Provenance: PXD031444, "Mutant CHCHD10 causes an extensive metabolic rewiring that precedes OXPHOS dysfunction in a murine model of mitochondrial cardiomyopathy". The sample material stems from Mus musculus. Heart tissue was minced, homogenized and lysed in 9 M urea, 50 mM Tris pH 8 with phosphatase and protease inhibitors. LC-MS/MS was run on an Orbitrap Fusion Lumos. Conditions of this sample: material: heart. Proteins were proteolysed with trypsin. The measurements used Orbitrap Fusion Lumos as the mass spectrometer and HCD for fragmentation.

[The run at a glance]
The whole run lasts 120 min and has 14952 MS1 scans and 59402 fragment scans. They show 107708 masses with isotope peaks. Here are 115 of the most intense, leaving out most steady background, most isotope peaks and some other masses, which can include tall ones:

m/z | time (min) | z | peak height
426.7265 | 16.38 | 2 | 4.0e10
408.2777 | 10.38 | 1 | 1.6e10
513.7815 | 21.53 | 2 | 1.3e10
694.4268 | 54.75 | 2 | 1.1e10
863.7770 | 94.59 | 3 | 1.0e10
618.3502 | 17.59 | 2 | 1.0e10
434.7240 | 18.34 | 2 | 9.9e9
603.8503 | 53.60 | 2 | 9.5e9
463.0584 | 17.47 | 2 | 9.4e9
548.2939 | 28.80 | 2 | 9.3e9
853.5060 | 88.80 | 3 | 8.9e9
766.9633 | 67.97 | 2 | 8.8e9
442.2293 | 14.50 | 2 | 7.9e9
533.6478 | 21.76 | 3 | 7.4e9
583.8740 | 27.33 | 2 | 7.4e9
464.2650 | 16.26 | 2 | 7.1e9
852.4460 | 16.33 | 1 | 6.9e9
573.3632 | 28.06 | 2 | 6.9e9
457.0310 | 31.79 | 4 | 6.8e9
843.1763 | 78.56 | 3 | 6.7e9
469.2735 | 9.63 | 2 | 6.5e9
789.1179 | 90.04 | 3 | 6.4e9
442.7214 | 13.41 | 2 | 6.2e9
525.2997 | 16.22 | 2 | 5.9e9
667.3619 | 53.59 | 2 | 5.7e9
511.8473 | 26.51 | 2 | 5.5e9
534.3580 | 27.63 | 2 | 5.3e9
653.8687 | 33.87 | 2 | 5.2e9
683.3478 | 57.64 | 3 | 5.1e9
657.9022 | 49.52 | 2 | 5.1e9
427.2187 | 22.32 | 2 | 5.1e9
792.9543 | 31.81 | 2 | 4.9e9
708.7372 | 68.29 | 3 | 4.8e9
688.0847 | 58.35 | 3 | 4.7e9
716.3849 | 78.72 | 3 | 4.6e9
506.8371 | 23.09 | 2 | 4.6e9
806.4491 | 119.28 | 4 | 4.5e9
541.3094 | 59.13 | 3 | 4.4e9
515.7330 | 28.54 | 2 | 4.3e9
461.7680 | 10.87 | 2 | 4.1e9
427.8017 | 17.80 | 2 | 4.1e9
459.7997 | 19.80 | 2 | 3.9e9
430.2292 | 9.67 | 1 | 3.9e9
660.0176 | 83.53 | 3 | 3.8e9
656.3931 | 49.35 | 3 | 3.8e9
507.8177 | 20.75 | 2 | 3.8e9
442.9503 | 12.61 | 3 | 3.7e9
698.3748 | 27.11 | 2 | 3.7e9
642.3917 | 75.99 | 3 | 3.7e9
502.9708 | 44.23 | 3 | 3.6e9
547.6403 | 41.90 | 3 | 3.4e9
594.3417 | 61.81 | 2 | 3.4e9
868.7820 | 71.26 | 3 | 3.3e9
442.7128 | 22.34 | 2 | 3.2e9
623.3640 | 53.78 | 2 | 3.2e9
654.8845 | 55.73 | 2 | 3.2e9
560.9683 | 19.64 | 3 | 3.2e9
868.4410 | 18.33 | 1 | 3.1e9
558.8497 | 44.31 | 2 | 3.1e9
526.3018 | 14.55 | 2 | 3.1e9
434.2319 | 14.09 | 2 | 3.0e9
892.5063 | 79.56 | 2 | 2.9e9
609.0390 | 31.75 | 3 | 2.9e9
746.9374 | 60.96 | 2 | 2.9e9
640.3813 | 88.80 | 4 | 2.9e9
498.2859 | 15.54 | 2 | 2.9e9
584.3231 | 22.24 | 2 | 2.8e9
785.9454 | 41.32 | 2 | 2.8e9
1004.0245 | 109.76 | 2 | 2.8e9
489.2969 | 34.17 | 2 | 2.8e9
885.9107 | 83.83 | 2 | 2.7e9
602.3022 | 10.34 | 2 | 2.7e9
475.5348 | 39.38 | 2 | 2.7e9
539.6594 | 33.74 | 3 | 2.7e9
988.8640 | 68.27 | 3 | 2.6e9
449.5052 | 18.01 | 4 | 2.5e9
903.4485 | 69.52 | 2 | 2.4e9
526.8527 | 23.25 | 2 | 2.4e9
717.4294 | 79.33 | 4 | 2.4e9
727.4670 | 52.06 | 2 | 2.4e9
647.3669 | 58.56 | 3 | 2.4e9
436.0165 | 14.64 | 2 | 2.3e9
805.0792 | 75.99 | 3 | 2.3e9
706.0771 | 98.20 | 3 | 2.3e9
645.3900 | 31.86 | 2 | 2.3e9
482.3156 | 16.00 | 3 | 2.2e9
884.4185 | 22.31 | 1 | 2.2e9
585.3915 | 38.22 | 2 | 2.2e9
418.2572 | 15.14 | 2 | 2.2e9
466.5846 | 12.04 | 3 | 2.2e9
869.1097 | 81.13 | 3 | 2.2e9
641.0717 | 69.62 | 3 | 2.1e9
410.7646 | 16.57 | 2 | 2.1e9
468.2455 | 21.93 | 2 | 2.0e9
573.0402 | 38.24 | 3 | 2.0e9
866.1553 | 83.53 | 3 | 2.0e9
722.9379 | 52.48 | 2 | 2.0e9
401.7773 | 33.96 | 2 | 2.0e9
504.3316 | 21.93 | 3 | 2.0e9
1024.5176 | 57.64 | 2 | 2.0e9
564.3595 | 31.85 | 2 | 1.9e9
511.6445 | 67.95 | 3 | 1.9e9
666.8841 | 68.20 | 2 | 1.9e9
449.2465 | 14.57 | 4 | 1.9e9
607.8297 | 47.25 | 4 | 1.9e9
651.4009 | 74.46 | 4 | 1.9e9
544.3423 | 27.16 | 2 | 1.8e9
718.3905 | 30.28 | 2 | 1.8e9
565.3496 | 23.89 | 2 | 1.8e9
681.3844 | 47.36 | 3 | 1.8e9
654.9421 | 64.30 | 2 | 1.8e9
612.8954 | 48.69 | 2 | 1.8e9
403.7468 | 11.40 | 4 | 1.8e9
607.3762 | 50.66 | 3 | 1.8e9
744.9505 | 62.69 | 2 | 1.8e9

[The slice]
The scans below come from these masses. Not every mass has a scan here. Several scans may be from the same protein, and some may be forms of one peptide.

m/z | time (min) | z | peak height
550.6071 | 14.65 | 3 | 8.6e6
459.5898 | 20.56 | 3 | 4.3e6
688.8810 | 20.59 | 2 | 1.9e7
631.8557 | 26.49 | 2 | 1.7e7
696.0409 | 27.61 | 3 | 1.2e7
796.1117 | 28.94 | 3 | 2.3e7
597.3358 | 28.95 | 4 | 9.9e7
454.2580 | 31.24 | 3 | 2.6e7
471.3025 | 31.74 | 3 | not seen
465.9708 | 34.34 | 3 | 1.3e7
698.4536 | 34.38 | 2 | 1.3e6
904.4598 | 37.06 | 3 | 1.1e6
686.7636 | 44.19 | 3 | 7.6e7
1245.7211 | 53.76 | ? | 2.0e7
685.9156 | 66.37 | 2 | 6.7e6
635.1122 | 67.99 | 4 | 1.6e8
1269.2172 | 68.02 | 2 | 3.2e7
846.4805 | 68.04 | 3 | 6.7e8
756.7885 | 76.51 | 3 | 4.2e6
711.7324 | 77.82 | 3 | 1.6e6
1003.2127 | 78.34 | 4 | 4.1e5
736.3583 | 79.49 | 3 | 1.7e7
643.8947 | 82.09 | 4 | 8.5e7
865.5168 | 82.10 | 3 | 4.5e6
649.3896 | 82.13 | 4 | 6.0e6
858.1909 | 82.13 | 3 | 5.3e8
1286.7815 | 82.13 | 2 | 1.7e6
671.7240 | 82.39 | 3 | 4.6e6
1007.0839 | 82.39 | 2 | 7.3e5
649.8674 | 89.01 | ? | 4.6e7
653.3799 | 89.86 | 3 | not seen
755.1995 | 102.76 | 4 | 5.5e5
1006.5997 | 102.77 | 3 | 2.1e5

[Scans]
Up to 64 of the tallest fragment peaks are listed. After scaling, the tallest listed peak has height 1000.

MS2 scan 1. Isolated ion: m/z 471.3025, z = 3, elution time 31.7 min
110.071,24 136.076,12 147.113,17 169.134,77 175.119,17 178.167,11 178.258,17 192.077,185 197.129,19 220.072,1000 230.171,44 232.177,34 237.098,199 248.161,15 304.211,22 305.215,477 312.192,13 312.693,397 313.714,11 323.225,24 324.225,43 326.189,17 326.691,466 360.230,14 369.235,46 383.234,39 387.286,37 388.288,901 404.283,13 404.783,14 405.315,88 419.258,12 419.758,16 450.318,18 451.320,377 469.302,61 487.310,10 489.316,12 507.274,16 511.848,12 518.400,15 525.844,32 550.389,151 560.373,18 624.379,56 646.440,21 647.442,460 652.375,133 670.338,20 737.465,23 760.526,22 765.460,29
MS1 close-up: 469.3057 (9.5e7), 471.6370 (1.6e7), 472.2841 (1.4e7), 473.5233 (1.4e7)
Sequence: [TMTpro]-LM[Oxidation]SLPVK[TMTpro] (probable)
Peak annotations: 305.215: whole tag; 647.442: y3; 451.320: y1; 550.389: y2; 324.225: y3++; 760.526: y4

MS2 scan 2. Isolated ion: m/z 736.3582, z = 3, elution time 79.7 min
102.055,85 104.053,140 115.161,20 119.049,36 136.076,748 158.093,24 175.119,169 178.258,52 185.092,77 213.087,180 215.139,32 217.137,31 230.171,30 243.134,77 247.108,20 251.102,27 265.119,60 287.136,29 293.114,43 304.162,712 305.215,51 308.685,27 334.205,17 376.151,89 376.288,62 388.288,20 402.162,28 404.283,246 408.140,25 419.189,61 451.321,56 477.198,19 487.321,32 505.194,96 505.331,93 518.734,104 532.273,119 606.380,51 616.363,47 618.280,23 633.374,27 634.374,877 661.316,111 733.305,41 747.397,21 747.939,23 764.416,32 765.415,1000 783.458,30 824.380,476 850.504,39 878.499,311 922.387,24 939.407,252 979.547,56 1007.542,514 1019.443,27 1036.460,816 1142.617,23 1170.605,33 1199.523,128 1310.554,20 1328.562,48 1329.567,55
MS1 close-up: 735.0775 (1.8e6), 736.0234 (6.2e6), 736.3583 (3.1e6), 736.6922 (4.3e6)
Sequence: none found
Seems to contain ions of: [TMTpro]-VTEMLEYPDYELDER/3 at m/z 736.02, with 175.119: y1; 304.162: y2; 419.189: y3; 505.331: b2; 532.273: y4; 634.374: b3; 661.316: y5; 765.415: b4; 824.380: y6; 878.499: b5; 939.407: y7; 1007.542: b6; 1036.460: y8; 1170.605: b7; 1199.523: y9; 1328.562: y10

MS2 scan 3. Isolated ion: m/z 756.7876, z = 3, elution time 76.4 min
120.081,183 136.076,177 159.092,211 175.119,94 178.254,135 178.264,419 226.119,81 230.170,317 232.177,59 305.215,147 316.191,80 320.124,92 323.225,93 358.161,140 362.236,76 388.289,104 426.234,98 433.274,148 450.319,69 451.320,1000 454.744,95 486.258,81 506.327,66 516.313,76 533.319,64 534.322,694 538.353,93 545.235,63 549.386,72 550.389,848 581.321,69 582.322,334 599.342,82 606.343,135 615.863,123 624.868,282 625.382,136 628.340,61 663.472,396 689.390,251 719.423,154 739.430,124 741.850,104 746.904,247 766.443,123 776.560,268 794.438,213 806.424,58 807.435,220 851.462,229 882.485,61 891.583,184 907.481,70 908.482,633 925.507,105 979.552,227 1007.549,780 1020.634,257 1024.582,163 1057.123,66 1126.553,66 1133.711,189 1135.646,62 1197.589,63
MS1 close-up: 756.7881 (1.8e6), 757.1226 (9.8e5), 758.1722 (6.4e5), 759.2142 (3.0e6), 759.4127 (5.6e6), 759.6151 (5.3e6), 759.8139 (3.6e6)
Sequence: GATPYGGVK[TMTpro]LEDLIVK[TMTpro] (probable)
Peak annotations: 451.320: y1; 550.389: y2; 663.472: y3; 624.868: b10++; 776.560: y4; 1020.634: y6; 689.390: b11++; 746.904: b12++; 794.438: b13-H2O++; 1133.711: y7; 891.583: y5; 136.076: immonium Y; 305.215: whole tag; 358.161: int(LED); 615.863: b10-H2O++; 1135.646: b9

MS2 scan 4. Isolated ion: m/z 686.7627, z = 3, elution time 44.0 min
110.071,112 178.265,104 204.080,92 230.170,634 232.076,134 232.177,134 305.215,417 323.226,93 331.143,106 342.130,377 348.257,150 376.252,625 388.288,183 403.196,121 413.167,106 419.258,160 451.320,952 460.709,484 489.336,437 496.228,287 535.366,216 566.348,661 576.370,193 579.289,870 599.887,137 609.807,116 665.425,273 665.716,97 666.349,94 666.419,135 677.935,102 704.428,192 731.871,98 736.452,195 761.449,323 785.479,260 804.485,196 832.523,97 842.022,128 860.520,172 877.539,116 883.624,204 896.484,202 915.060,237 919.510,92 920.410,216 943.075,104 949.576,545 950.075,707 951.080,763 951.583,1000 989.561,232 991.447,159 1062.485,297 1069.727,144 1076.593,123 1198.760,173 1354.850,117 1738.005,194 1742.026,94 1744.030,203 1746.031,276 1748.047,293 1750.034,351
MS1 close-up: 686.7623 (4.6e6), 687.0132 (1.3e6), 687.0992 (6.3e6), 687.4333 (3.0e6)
Sequence: [TMTpro]-AISQGVESVK[TMTpro]K[TMTpro] (confident)
Peak annotations: 451.320: y1; 376.252: b1; 489.336: b2; 305.215: whole tag; 761.449: b5; 785.479: y9++; 989.561: b7; 535.366: y4++; 883.624: y2; 804.485: b10++; 576.370: b3; 704.428: b4; 1198.760: y5; 860.520: b6; 348.257: a1; 1069.727: y4; 599.887: y5++; 842.022: y10++; 1076.593: b8; 1354.850: y7; 677.935: y7++; 832.523: a6
Looks chimeric with: [TMTpro]-NC[Carbamidomethyl]PEDAAVC[Carbamidomethyl]AVDK[TMTpro]/3 at m/z 686.35, with 566.348: y2; 579.289: b2; 736.452: y4; 896.484: y5; 920.410: b5; 991.447: b6; 1062.485: b7

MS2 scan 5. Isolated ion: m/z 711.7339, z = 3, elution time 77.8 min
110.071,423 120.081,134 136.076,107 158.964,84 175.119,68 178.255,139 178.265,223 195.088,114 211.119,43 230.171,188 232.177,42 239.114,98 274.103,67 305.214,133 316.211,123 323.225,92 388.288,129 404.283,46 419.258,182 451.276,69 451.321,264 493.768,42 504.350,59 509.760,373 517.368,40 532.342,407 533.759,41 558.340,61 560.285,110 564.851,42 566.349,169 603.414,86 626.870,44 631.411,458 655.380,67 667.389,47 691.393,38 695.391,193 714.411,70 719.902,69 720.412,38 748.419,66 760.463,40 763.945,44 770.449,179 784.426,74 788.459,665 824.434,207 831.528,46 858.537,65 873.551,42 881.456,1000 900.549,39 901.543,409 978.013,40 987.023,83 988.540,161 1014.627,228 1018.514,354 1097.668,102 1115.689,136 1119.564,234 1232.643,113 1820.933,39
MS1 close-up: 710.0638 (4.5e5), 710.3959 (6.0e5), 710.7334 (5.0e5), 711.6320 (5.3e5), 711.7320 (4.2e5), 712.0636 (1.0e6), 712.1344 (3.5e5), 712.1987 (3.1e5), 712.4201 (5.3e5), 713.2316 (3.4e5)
Sequence: K[TMTpro]EEEK[TMTpro]EGEDK[TMTpro] (unlikely); [TMTpro]-KEEEK[TMTpro]EGEDK[TMTpro] (unlikely); K[TMTpro]EEEK[TMTpro]GEEDK[TMTpro] (unlikely)
Peak annotations, assuming the first: 881.456: y5; 451.321: y1; 695.391: y3; 566.349: y2; 305.214: whole tag; 784.426: b8++; 719.902: b7++; 626.870: b5++; 691.393: b3

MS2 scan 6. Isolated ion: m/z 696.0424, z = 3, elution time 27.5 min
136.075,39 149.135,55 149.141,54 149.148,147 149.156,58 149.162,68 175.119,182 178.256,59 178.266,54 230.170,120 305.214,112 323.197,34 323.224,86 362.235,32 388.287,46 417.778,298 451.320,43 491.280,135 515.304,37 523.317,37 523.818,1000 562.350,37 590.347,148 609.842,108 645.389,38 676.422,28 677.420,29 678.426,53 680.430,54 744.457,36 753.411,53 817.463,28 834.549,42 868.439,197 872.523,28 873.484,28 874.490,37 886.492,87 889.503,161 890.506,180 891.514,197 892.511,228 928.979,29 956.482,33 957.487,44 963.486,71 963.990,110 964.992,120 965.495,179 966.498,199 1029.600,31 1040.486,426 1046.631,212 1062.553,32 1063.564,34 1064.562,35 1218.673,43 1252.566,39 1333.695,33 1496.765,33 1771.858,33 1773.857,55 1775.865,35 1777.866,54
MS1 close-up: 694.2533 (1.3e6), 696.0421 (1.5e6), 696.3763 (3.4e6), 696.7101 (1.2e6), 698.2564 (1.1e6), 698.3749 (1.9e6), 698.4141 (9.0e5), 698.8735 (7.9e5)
Sequence: [TMTpro]-GEVYDGDPDK[TMTpro]VQR (confident)
Peak annotations: 523.818: y6++; 1040.486: b7; 417.778: y4++; 1046.631: y6; 868.439: b5; 175.119: y1; 590.347: b3; 491.280: b2; 305.214: whole tag; 609.842: y8++; 753.411: b4; 1218.673: y8; 834.549: y4; 136.075: immonium Y; 1252.566: b9; 645.389: int(PDK[TMTpro]); 515.304: y6-NH3++; 562.350: a3; 744.457: int(PDK[TMTpro]V); 1496.765: y10; 1333.695: y9; 362.235: b1; 1029.600: y6-NH3

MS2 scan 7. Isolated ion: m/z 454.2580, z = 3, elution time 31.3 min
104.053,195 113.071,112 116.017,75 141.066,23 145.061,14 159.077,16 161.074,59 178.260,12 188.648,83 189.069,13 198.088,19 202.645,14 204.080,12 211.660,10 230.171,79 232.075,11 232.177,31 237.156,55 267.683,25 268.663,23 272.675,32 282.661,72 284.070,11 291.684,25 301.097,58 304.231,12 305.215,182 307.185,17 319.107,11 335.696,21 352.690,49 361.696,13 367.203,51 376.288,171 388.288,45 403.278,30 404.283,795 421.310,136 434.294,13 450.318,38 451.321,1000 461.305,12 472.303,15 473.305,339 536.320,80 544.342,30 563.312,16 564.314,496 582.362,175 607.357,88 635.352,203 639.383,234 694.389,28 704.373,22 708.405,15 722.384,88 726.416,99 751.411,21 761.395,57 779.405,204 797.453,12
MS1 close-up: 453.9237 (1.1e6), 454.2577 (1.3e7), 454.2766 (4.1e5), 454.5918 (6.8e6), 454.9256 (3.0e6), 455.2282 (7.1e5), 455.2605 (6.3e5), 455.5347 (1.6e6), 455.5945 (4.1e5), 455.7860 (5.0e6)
Sequence: [TMTpro]-VC[Carbamidomethyl]ASGMK[TMTpro] (confident)
Peak annotations: 451.321: y1; 404.283: b1; 564.314: b2; 639.383: y3; 779.405: b5; 635.352: b3; 104.053: immonium M; 305.215: whole tag; 582.362: y2; 376.288: a1; 726.416: y4; 607.357: a3; 722.384: b4; 536.320: a2; 161.074: int(GM-CO); 301.097: int(C[Carbamidomethyl]AS-H2O); 761.395: b5-H2O; 694.389: a4; 291.684: y2++; 141.066: int(AS-H2O); 704.373: b4-H2O; 751.411: a5; 159.077: int(AS); 708.405: y4-H2O; 145.061: int(SG); 189.069: int(GM); 434.294: y1-NH3; 797.453: y5; 204.080: int(C[Carbamidomethyl]A-CO); 232.075: int(C[Carbamidomethyl]A); 319.107: int(C[Carbamidomethyl]AS)

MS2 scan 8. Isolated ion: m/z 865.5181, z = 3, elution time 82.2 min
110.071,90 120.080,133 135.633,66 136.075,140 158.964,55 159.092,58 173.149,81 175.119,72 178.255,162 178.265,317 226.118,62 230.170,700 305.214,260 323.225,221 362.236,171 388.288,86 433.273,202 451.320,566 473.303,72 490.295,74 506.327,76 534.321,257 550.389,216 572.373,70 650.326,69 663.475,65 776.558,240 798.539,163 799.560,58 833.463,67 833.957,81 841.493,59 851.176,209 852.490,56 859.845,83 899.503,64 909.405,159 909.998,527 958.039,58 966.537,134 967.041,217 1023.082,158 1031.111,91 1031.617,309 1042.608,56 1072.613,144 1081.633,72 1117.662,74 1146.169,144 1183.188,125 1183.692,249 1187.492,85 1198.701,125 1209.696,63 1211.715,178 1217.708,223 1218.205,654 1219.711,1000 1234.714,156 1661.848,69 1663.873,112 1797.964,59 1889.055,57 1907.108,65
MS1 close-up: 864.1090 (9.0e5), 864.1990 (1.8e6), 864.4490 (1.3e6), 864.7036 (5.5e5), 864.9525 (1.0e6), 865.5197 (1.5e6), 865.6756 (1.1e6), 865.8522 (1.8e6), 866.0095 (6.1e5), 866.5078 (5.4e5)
Against scan 3, the neutral mass is about 326.19 Da heavier. The peaks in common include that scan's y1, y2, y3 and y4. Shifted by that mass, divided by the ion's charge: scan 3's b12++ to 909.998.
Sequence: [TMTpro]-GATPYGGVK[TMTpro]LEDLIVK[TMTpro] and a sodium ion in place of a proton (+21.982 Da), position not fixed by the fragments (probable)
Peak annotations: 451.320: y1; 909.998: b12++; 305.214: whole tag; 534.321: b3; 776.558: y4; 967.041: b13++ iso1; 550.389: y2; 433.273: b2; 362.236: b1; 1023.082: b14++; 1072.613: b15++; 136.075: immonium Y; 966.537: b13++; 1031.111: y13++; 859.845: p-NH3+++; 506.327: a3; 1081.633: y14++; 663.475: y3; 841.493: b11++; 1042.608: y6

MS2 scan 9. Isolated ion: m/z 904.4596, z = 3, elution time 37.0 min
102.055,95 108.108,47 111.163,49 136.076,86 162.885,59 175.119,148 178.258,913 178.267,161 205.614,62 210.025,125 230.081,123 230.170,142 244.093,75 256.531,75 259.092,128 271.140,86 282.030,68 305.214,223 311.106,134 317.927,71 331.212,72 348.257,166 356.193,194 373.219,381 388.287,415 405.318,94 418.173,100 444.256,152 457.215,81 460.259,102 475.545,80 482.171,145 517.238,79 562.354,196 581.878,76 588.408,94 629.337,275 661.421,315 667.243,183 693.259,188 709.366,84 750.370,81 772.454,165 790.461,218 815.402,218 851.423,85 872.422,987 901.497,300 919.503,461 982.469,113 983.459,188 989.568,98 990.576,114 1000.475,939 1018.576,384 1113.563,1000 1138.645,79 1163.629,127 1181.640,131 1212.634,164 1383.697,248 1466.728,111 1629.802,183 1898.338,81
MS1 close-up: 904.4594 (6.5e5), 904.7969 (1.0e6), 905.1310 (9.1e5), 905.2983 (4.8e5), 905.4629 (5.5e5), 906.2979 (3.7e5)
Sequence: EEVK[TMTpro]EVYM[Oxidation]GNVIQGGEGQAPTR (confident)
Peak annotations: 1113.563: y11; 872.422: y9; 1000.475: y10; 919.503: b5; 1018.576: b6; 373.219: y3; 661.421: int(EVK[TMTpro]); 901.497: b5-H2O; 629.337: y6; 1383.697: y14; 305.214: whole tag; 815.402: y8; 790.461: b4; 562.354: int(K[TMTpro]E); 356.193: y3-NH3; 983.459: y10-NH3; 1629.802: y16-CH4SO; 772.454: b4-H2O; 1212.634: y12; 444.256: y4; 175.119: y1; 482.171: int(YM[Oxidation]GN); 311.106: int(YM[Oxidation]); 1181.640: b7; 259.092: b2; 1163.629: b7-H2O; 990.576: a6; 982.469: y10-H2O; 1466.728: y15-CH4SO; 460.259: b5++; 418.173: int(M[Oxidation]GNV); 102.055: a1; 271.140: int(GNV); 136.076: immonium Y; 750.370: b10++; 244.093: int(GGE)

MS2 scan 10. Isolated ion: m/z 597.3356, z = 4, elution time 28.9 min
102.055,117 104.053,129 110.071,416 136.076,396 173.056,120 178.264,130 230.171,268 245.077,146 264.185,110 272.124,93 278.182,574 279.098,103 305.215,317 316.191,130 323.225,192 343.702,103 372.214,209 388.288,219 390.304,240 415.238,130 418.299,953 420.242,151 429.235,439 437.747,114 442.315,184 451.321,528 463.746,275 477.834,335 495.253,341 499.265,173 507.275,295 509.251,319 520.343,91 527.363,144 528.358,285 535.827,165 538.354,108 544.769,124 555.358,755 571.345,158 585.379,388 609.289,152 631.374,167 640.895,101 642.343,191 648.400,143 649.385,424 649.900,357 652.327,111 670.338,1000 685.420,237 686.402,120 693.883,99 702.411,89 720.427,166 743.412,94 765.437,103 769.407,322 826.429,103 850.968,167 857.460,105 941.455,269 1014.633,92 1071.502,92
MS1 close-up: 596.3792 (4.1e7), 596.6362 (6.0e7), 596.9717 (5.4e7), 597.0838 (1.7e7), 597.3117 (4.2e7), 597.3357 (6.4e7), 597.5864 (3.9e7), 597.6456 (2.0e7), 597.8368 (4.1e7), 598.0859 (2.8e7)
Sequence: [TMTpro]-IHMGNC[Carbamidomethyl]AENTAK[TMTpro]K[TMTpro] (confident)
Peak annotations: 418.299: b1; 555.358: b2; 278.182: b2++; 451.321: y1; 429.235: b5++; 110.071: immonium H; 585.379: y5++; 649.900: y6++; 477.834: y3++; 509.251: b6++; 305.215: whole tag; 528.358: y4++; 390.304: a1; 685.420: y7++; 372.214: b4++; 442.315: y2++; 850.968: y10++; 609.289: b8++; 527.363: a2; 104.053: immonium M; 544.769: b7++; 686.402: b3; 102.055: immonium E; 857.460: b5; 765.437: y8++; 343.702: b3++; 640.895: y6-H2O++; 1071.502: b7-NH3

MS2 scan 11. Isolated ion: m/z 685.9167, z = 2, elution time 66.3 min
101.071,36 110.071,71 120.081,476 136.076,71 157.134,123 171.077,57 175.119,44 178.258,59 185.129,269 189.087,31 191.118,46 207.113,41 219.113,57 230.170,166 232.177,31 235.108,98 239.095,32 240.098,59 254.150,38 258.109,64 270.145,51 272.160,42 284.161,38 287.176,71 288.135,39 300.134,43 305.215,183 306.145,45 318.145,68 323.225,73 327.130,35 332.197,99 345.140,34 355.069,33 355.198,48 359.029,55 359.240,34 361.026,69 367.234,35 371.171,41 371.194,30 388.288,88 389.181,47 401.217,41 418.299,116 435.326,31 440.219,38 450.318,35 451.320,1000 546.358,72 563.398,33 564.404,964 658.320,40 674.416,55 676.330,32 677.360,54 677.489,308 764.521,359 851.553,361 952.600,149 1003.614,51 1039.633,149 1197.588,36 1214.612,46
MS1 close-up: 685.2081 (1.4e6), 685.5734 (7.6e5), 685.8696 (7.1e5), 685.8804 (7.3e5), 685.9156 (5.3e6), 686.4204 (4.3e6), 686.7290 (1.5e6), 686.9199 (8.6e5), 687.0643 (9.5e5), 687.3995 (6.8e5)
Sequence: IAFSTSSLLK[TMTpro] (confident)
Peak annotations: 451.320: y1; 564.404: y2; 120.081: immonium F; 851.553: y5; 764.521: y4; 677.489: y3; 185.129: b2; 305.215: whole tag; 952.600: y6; 1039.633: y7; 157.134: a2; 332.197: b3; 235.108: int(FS); 171.077: int(ST-H2O); 219.113: int(AF); 191.118: int(AF-CO); 306.145: int(AFS); 207.113: int(FS-CO); 401.217: b4-H2O; 288.135: int(AFS-H2O); 676.330: b7-H2O; 189.087: int(ST)

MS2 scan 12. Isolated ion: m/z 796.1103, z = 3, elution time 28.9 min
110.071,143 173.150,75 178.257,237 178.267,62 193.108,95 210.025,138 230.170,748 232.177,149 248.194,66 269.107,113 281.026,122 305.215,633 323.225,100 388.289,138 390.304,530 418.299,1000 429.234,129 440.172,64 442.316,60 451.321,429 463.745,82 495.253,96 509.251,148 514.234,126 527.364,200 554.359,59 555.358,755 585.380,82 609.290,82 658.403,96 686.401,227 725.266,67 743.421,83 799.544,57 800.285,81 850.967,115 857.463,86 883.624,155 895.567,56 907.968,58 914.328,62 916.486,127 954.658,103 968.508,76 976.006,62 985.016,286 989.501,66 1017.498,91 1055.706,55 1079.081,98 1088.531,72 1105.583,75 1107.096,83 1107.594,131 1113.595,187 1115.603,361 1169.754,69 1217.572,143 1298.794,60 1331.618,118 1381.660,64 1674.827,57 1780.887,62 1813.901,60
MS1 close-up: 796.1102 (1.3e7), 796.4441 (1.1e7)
Same neutral mass as scan 10, at another charge and at about the same time. Recurring here: scan 10's b5, b5++, b6++, b8++, y1, y2++, y5++ and y10++.
Sequence: [TMTpro]-IHMGNC[Carbamidomethyl]AENTAK[TMTpro]K[TMTpro] (confident)
Peak annotations: 418.299: b1; 555.358: b2; 305.215: whole tag; 390.304: a1; 451.321: y1; 985.016: y12++; 686.401: b3; 527.364: a2; 883.624: y2; 509.251: b6++; 1217.572: b8; 110.071: immonium H; 429.234: b5++; 916.486: y11++; 1331.618: b9; 850.967: y10++; 269.107: int(HM); 954.658: y3; 658.403: a3; 1017.498: b6; 857.463: b5; 743.421: b4; 585.380: y5++; 609.290: b8++; 968.508: b12++; 1088.531: b7; 1169.754: y5; 989.501: a6; 440.172: int(HMGN); 976.006: y12-H2O++; 1298.794: y6; 442.316: y2++; 907.968: y11-NH3++; 1055.706: y4

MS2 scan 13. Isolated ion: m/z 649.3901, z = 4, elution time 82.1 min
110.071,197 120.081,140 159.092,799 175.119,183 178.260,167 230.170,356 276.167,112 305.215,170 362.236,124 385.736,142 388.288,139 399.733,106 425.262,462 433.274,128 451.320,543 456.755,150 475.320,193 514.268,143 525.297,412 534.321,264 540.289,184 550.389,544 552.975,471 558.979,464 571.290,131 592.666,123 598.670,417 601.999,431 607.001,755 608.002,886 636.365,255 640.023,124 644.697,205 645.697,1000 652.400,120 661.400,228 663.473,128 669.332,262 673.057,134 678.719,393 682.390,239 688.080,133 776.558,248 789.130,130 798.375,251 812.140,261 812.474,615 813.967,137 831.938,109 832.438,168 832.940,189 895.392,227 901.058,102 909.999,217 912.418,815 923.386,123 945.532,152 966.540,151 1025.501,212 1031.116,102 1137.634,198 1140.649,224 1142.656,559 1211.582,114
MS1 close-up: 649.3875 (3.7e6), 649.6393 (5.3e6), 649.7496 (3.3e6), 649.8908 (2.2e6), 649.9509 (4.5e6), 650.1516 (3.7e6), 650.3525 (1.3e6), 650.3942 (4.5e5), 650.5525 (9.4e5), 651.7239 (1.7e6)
Sequence: [TMTpro]-GATPYGGVK[TMTpro]LEDLIVK[TMTpro] with a sodium ion in place of a proton (+21.982 Da); the site is not settled (possible)
Peak annotations: 550.389: y2; 451.320: y1; 534.321: b3; 776.558: y4; 909.999: b12++; 305.215: whole tag; 966.540: b13++; 433.274: b2; 663.473: y3; 362.236: b1; 1031.116: y13++; 901.058: y11++

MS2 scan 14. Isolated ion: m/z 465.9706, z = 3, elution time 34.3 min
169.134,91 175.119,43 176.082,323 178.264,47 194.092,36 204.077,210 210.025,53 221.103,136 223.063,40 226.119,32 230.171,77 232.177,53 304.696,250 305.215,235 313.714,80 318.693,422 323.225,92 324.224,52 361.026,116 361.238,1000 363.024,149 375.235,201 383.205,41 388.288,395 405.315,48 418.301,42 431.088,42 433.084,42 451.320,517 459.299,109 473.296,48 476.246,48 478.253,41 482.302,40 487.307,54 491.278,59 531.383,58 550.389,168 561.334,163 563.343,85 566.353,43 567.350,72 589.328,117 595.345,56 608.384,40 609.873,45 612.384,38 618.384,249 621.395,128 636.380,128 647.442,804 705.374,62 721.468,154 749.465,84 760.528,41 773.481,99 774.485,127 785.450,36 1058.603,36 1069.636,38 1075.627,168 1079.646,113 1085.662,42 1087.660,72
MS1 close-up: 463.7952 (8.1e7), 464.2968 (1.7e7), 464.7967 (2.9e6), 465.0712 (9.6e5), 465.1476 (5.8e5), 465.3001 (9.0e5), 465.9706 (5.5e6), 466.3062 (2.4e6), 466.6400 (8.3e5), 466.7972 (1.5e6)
Against scan 1, this peptide measures about 16.00 Da lighter. Shared peaks include that scan's y1, y2, y3, y3++ and y4.
Sequence: [TMTpro]-LMSLPVK[TMTpro] (confident)
Peak annotations: 647.442: y3; 451.320: y1; 305.215: whole tag; 550.389: y2; 636.380: b3; 749.465: b4; 324.224: y3++; 418.301: b1; 760.528: y4; 608.384: a3

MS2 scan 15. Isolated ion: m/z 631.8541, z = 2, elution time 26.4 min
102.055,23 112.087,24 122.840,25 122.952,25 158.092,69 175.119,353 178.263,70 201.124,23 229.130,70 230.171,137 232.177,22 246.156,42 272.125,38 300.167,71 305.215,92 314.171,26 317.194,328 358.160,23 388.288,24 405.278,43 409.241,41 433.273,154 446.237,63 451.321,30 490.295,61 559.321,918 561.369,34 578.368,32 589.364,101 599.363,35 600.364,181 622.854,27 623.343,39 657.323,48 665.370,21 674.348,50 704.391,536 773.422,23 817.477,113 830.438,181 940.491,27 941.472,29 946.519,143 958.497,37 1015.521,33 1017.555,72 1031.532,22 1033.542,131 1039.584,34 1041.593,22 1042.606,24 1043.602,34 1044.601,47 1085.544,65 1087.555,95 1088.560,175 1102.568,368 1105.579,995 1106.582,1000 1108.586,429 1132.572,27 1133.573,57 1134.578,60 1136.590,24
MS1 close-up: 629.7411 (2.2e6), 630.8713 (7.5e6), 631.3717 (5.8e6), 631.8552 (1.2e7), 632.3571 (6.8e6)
Sequence: [TMTpro]-QGVDIEAAR (confident)
Peak annotations: 559.321: y5; 704.391: b4; 175.119: y1; 317.194: y3; 830.438: y8; 433.273: b1; 946.519: b6; 817.477: b5; 589.364: b3; 305.215: whole tag; 1017.555: b7; 300.167: y3-NH3; 229.130: y2-NH3; 158.092: y1-NH3; 446.237: y4; 490.295: b2; 674.348: y6; 657.323: y6-NH3; 405.278: a1; 246.156: y2; 623.343: p-NH3++; 272.125: int(GVD); 561.369: a3; 622.854: p-H2O++; 314.171: int(IEA); 112.087: immonium R-NH3; 773.422: y7; 102.055: immonium E; 358.160: int(DIE)

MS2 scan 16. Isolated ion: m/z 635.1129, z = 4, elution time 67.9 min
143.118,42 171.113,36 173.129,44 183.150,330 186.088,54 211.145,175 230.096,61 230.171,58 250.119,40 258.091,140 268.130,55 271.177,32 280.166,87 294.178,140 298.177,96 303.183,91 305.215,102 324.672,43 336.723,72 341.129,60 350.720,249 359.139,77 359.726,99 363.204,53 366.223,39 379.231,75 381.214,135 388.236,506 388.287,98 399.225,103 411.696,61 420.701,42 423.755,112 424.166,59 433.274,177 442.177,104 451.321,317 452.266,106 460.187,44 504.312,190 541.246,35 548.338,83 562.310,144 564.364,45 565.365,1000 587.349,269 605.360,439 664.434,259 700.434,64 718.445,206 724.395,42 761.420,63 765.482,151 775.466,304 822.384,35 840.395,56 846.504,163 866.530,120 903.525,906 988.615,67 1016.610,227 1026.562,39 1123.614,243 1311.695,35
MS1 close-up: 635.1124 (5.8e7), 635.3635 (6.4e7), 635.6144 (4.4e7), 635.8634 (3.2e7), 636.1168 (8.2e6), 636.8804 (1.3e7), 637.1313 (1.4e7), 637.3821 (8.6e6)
Sequence: [TMTpro]-QATLGAGLPISTPC[Carbamidomethyl]TTVNK[TMTpro] (confident)
Peak annotations: 565.365: y2; 903.525: b7; 605.360: b3; 183.150: int(LP-CO); 451.321: y1; 775.466: b5; 587.349: b3-H2O; 664.434: y3; 1123.614: y7; 1016.610: b8; 718.445: b4; 504.312: b2; 433.274: b1; 211.145: int(LP); 846.504: b6; 765.482: y4; 562.310: y7++; 258.091: int(PC[Carbamidomethyl]); 866.530: y5; 399.225: int(PIST); 305.215: whole tag; 298.177: int(PIS); 280.166: int(PIS-H2O); 548.338: y2-NH3; 359.139: int(TPC[Carbamidomethyl]); 988.615: a8; 700.434: b4-H2O; 761.420: y11++; 230.096: int(PC[Carbamidomethyl]-CO); 341.129: int(TPC[Carbamidomethyl]-H2O); 186.088: int(GAG); 460.187: int(TPC[Carbamidomethyl]T); 143.118: int(LG-CO); 1026.562: y6; 171.113: int(LG); 1311.695: y9

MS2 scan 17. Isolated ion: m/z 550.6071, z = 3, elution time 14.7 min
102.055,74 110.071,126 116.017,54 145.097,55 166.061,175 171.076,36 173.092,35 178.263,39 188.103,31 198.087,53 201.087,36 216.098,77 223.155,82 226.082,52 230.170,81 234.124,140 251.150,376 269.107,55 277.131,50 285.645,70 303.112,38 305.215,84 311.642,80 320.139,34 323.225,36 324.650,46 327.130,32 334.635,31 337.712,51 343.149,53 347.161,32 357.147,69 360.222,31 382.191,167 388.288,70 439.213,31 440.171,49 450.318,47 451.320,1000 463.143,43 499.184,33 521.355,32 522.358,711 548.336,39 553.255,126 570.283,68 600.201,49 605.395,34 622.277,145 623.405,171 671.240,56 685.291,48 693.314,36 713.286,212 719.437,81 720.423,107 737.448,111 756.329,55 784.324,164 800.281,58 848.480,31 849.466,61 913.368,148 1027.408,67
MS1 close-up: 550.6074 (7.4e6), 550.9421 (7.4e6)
Sequence: IHMGNC[Carbamidomethyl]AENTAK[TMTpro] (confident)
Peak annotations: 451.320: y1; 522.358: y2; 251.150: b2; 713.286: b6; 623.405: y3; 382.191: b3; 784.324: b7; 913.368: b8; 110.071: immonium H; 553.255: b5; 737.448: y4; 720.423: y4-NH3; 305.215: whole tag; 223.155: a2; 719.437: y4-H2O; 216.098: int(NT); 102.055: immonium E; 357.147: b6++; 1027.408: b9; 849.466: y5-NH3; 145.097: int(TA-CO); 269.107: int(HM); 756.329: a7; 198.087: int(NT-H2O); 277.131: b5++; 440.171: int(HMGN); 685.291: a6; 463.143: int(MGNC[Carbamidomethyl]); 303.112: int(MGN); 201.087: int(AE); 173.092: int(TA); 605.395: y3-H2O; 360.222: y4-H2O++; 439.213: b4; 188.103: int(NT-CO); 848.480: y5-H2O

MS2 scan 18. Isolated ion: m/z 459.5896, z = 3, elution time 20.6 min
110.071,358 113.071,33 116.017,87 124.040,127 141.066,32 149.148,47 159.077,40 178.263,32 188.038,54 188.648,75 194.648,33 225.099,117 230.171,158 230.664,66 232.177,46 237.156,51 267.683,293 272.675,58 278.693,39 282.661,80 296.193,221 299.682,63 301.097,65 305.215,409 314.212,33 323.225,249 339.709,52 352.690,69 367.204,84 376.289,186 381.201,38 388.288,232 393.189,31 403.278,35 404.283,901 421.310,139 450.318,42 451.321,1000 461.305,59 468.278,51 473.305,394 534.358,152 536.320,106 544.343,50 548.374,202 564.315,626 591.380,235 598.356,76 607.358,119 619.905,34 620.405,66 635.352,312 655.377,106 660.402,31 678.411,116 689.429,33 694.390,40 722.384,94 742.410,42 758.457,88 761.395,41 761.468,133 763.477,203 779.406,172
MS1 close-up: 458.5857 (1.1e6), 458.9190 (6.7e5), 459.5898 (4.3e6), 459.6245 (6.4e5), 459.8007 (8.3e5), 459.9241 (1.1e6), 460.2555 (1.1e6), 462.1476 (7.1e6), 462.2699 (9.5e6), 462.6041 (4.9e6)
Against scan 7, this peptide measures about 15.99 Da heavier. Recurring here: that scan's b1, b2, b3, b4, b5 and y1. Shifted by that mass, divided by the ion's charge: scan 7's y2 to 598.356, y2++ to 299.682, y3 to 655.377, y4 to 742.410.
Sequence: [TMTpro]-VC[Carbamidomethyl]ASGM[Oxidation]K[TMTpro] (confident)
Peak annotations: 451.321: y1; 404.283: b1; 564.315: b2; 305.215: whole tag; 635.352: b3; 267.683: y2-CH4SO++; 591.380: y3-CH4SO; 376.289: a1; 779.406: b5; 534.358: y2-CH4SO; 607.358: a3; 678.411: y4-CH4SO; 536.320: a2; 655.377: y3; 722.384: b4; 598.356: y2; 299.682: y2++; 742.410: y4; 761.395: b5-H2O; 159.077: int(AS); 694.390: a4; 141.066: int(AS-H2O)

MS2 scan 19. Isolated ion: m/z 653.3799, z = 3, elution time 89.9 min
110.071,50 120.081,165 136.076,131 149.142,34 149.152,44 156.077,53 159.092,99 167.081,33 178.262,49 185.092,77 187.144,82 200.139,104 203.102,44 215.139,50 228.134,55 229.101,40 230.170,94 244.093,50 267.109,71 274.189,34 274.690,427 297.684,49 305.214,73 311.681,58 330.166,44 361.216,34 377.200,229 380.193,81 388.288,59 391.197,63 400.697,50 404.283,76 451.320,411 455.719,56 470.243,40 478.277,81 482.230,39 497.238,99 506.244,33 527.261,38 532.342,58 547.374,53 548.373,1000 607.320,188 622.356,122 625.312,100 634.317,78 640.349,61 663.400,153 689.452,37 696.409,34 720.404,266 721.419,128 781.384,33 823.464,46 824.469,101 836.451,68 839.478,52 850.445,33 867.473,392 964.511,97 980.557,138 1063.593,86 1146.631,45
Sequence: NIIHELFLTTLDPK[TMTpro] (confident)
Peak annotations: 548.373: y2; 274.690: y2++; 451.320: y1; 867.473: b7; 720.404: b6; 607.320: b5; 120.081: immonium F; 663.400: y3; 980.557: b8; 200.139: a2; 1063.593: b9-H2O; 187.144: int(LT-CO); 380.193: int(IHE); 478.277: b4; 185.092: int(TT-H2O); 305.214: whole tag; 267.109: int(HE); 228.134: b2; 839.478: a7; 110.071: immonium H; 215.139: int(LT); 203.102: int(TT); 330.166: int(TLD); 527.261: int(HELF); 850.445: b7-NH3

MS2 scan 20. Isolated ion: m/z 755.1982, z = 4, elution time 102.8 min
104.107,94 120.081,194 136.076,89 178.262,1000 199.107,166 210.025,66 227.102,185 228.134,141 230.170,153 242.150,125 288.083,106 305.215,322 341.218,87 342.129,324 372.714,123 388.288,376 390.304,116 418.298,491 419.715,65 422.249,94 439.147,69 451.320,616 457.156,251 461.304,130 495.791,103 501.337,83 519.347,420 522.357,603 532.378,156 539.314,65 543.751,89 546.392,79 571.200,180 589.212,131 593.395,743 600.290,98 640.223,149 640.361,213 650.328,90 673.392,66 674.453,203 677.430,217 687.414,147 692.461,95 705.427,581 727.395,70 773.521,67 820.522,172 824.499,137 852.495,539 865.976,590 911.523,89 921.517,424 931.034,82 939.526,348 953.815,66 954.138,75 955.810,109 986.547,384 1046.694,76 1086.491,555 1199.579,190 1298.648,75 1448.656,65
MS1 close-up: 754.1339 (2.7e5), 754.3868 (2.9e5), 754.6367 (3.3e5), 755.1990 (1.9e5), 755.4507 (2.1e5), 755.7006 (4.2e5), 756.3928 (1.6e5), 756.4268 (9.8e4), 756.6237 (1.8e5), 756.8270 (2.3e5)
Sequence: [TMTpro]-SFTSEDDLVK[TMTpro]LQILNLAAK[TMTpro] (confident)
Peak annotations: 593.395: y3; 451.320: y1; 522.357: y2; 865.976: b10++; 1086.491: b7; 986.547: b12++; 305.215: whole tag; 640.361: b3; 674.453: int(K[TMTpro]LQ); 120.081: immonium F; 1199.579: b8; 820.522: y5; 341.218: int(ILN); 1046.694: y7; 1298.648: b9; 727.395: b4; 773.521: int(VK[TMTpro]LQ); 539.314: b2

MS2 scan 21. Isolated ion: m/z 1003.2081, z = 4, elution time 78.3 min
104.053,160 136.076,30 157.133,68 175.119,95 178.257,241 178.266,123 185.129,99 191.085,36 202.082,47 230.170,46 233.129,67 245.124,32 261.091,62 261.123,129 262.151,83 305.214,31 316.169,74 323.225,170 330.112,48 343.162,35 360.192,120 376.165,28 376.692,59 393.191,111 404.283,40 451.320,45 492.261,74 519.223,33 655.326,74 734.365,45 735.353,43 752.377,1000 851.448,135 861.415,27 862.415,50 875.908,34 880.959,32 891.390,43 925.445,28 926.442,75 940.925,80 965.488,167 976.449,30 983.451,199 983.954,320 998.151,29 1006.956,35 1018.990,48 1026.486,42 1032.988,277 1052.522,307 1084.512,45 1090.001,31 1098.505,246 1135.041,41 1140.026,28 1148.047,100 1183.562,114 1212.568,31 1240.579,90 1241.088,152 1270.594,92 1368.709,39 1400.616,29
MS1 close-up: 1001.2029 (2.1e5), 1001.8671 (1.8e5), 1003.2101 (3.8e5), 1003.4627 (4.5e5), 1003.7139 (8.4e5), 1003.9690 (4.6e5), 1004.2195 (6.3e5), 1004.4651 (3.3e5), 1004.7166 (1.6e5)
Sequence: [TMTpro]-AIMMASQSLMC[Carbamidomethyl]GHQDVMVAGGMESMSNVPYVMSR (confident)
Peak annotations: 752.377: y6; 983.954: b15++ iso1; 1052.522: y9; 1032.988: b16++; 1098.505: b17++; 983.451: b15++; 965.488: y8; 104.053: immonium M; 1241.088: b21++ iso1; 851.448: y7; 261.123: int(PY); 360.192: int(VPY); 1183.562: y10; 393.191: y3; 1148.047: b18++; 175.119: y1; 1270.594: y11; 1240.579: b21++; 262.151: y2; 655.326: y5; 492.261: y4; 233.129: int(PY-CO); 261.091: int(ME); 376.692: y6++; 202.082: int(SN); 734.365: y6-H2O; 735.353: y6-NH3; 1368.709: b10; 343.162: int(QDV); 245.124: y2-NH3; 305.214: whole tag; 1090.001: b17-NH3++; 136.076: immonium Y; 376.165: y3-NH3

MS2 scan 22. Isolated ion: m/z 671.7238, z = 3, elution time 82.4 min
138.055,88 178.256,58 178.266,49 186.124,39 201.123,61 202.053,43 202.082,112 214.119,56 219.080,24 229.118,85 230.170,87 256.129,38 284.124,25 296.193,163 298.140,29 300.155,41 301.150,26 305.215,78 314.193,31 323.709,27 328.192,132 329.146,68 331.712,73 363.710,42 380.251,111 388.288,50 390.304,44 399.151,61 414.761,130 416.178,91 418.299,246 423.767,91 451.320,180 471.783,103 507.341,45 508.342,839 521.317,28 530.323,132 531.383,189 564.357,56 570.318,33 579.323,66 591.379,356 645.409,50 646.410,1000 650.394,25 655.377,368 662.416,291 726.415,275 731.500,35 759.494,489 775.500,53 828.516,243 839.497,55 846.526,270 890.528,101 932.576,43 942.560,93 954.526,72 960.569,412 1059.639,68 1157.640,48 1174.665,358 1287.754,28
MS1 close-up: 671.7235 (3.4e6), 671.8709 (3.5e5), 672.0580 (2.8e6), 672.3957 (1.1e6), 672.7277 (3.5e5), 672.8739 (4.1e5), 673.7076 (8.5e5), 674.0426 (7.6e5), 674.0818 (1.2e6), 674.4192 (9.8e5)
Sequence: [TMTpro]-ILDISNVDLAM[Oxidation]GK[TMTpro] (confident)
Peak annotations: 646.410: b3; 508.342: y2; 759.494: b4; 960.569: b6; 655.377: y3; 1174.665: b8; 591.379: y3-CH4SO; 662.416: y4-CH4SO; 726.415: y4; 846.526: b5; 418.299: b1; 828.516: b5-H2O; 531.383: b2; 451.320: y1; 296.193: y3-CH4SO++; 328.192: y3++; 202.082: int(SN); 890.528: y6-CH4SO; 942.560: b6-H2O; 416.178: int(SNVD); 229.118: int(LD); 305.215: whole tag; 331.712: y4-CH4SO++; 954.526: y6; 329.146: int(NVD); 1059.639: b7; 201.123: int(IS); 214.119: int(NV); 839.497: y5; 775.500: y5-CH4SO; 1157.640: b8-NH3; 390.304: a1; 932.576: a6; 363.710: y4++; 300.155: int(DLA); 186.124: int(NV-CO); 731.500: a4; 1287.754: b9; 301.150: int(SNV); 650.394: p-CH4SO+++; 219.080: int(AM[Oxidation])

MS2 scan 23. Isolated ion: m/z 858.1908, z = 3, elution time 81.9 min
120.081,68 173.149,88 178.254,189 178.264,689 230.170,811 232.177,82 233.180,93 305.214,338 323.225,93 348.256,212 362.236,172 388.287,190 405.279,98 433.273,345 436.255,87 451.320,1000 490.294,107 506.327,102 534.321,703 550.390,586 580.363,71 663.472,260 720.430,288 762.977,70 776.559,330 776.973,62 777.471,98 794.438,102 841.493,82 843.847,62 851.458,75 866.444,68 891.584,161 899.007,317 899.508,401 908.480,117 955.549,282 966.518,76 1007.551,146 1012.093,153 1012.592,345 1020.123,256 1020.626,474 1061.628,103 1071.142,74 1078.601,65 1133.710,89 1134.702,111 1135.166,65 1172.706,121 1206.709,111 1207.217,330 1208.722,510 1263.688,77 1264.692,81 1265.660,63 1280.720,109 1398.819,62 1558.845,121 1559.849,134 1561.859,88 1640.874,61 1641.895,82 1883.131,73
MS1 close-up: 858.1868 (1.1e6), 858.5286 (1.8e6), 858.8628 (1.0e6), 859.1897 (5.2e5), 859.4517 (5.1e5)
Compared with scan 3, the neutral mass is about 304.21 Da heavier. Shared peaks include that scan's y1, y2, y3, y4, y5, y6 and y7. Shifted by that mass, divided by the ion's charge: that scan's b10++ to 776.973, b11++ to 841.493, b12++ to 899.007.
Sequence: [TMTpro]-GATPYGGVK[TMTpro]LEDLIVK[TMTpro] (confident)
Peak annotations: 451.320: y1; 534.321: b3; 550.390: y2; 1020.626: y6; 899.508: b12++ iso1; 433.273: b2; 1012.592: b14++ iso1; 305.214: whole tag; 776.559: y4; 899.007: b12++; 720.430: b9++; 955.549: b13++; 663.472: y3; 1020.123: y13++; 362.236: b1; 891.584: y5; 1012.093: b14++; 1007.551: b8; 908.480: b7; 1061.628: b15++; 506.327: a3; 794.438: b5; 777.471: b10++ iso1; 405.279: a2; 1133.710: y7; 841.493: b11++; 851.458: b6; 776.973: b10++

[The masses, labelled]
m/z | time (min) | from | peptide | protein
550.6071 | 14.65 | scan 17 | IHMGNC[Carbamidomethyl]AENTAK[TMTpro] | Acat1
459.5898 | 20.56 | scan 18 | [TMTpro]-VC[Carbamidomethyl]ASGM[Oxidation]K[TMTpro] | Acat1
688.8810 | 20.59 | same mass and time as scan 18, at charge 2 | [TMTpro]-VC[Carbamidomethyl]ASGM[Oxidation]K[TMTpro] | Acat1
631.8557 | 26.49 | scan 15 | [TMTpro]-QGVDIEAAR | Ppp1r12a
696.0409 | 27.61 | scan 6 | [TMTpro]-GEVYDGDPDK[TMTpro]VQR | Timm44
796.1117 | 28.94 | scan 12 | [TMTpro]-IHMGNC[Carbamidomethyl]AENTAK[TMTpro]K[TMTpro] | Acat1
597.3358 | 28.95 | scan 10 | [TMTpro]-IHMGNC[Carbamidomethyl]AENTAK[TMTpro]K[TMTpro] | Acat1
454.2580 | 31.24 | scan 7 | [TMTpro]-VC[Carbamidomethyl]ASGMK[TMTpro] | Acat1
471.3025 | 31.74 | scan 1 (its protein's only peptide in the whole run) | [TMTpro]-LM[Oxidation]SLPVK[TMTpro] | Setd2 (rests on one peptide)
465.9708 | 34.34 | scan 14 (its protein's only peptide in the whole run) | [TMTpro]-LMSLPVK[TMTpro] | Setd2 (rests on one peptide)
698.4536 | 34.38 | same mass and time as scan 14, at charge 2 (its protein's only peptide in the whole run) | [TMTpro]-LMSLPVK[TMTpro] | Setd2 (rests on one peptide)
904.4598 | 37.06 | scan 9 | EEVK[TMTpro]EVYM[Oxidation]GNVIQGGEGQAPTR | Acat1
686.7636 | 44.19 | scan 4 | [TMTpro]-AISQGVESVK[TMTpro]K[TMTpro] | Timm44
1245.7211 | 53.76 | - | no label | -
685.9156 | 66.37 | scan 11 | IAFSTSSLLK[TMTpro] | Acot9 (or a close relative)
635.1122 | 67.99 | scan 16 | [TMTpro]-QATLGAGLPISTPC[Carbamidomethyl]TTVNK[TMTpro] | Acat1
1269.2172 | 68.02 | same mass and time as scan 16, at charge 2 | [TMTpro]-QATLGAGLPISTPC[Carbamidomethyl]TTVNK[TMTpro] | Acat1
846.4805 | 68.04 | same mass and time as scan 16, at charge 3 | [TMTpro]-QATLGAGLPISTPC[Carbamidomethyl]TTVNK[TMTpro] | Acat1
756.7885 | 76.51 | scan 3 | GATPYGGVK[TMTpro]LEDLIVK[TMTpro] | Acat1
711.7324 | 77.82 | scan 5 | K[TMTpro]EEEK[TMTpro]EGEDK[TMTpro] (only a guess) | Ppp1r12a, if the peptide is right
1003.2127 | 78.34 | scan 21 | [TMTpro]-AIMMASQSLMC[Carbamidomethyl]GHQDVMVAGGMESMSNVPYVMSR | Acat1
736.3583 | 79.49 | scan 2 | no label | -
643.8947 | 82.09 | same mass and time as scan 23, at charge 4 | [TMTpro]-GATPYGGVK[TMTpro]LEDLIVK[TMTpro] | Acat1
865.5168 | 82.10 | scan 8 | [TMTpro]-GATPYGGVK[TMTpro]LEDLIVK[TMTpro] and a sodium ion in place of a proton (+21.982 Da), position not fixed by the fragments | Acat1
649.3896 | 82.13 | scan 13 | [TMTpro]-GATPYGGVK[TMTpro]LEDLIVK[TMTpro] plus a sodium ion in place of a proton (+21.982 Da), site not determined (only a guess) | Acat1, if the peptide is right
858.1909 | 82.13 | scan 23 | [TMTpro]-GATPYGGVK[TMTpro]LEDLIVK[TMTpro] | Acat1
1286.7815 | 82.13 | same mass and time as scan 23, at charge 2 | [TMTpro]-GATPYGGVK[TMTpro]LEDLIVK[TMTpro] | Acat1
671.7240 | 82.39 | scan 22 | [TMTpro]-ILDISNVDLAM[Oxidation]GK[TMTpro] | Timm44
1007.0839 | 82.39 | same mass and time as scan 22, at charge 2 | [TMTpro]-ILDISNVDLAM[Oxidation]GK[TMTpro] | Timm44
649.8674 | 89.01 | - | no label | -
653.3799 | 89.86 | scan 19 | NIIHELFLTTLDPK[TMTpro] | Acot9
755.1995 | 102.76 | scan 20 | [TMTpro]-SFTSEDDLVK[TMTpro]LQILNLAAK[TMTpro] | Ap3b1
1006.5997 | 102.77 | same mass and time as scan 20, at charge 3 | [TMTpro]-SFTSEDDLVK[TMTpro]LQILNLAAK[TMTpro] | Ap3b1

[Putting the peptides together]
- Scans 3, 7, 8, 9, 10, 12, 16, 17, 18, 21 and 23: 7 peptides of Acetyl-CoA acetyltransferase, mitochondrial (Acat1, Q8QZT1). These scans cover residues 81-178 and 188-200 of its 424 residues. Scan 13 may belong here too.
- Scans 4, 6 and 22: 3 peptides of Mitochondrial import inner membrane translocase subunit TIM44 (Timm44, O35857). These scans cover residues 178-188, 369-381 and 406-418 of its 452 residues.
- Scans 11 and 19: 2 peptides of Acyl-coenzyme A thioesterase 9, mitochondrial (Acot9, Q9R0X4). These scans cover residues 241-250 and 259-272 of its 439 residues. 1 of the peptides could also come from a close relative.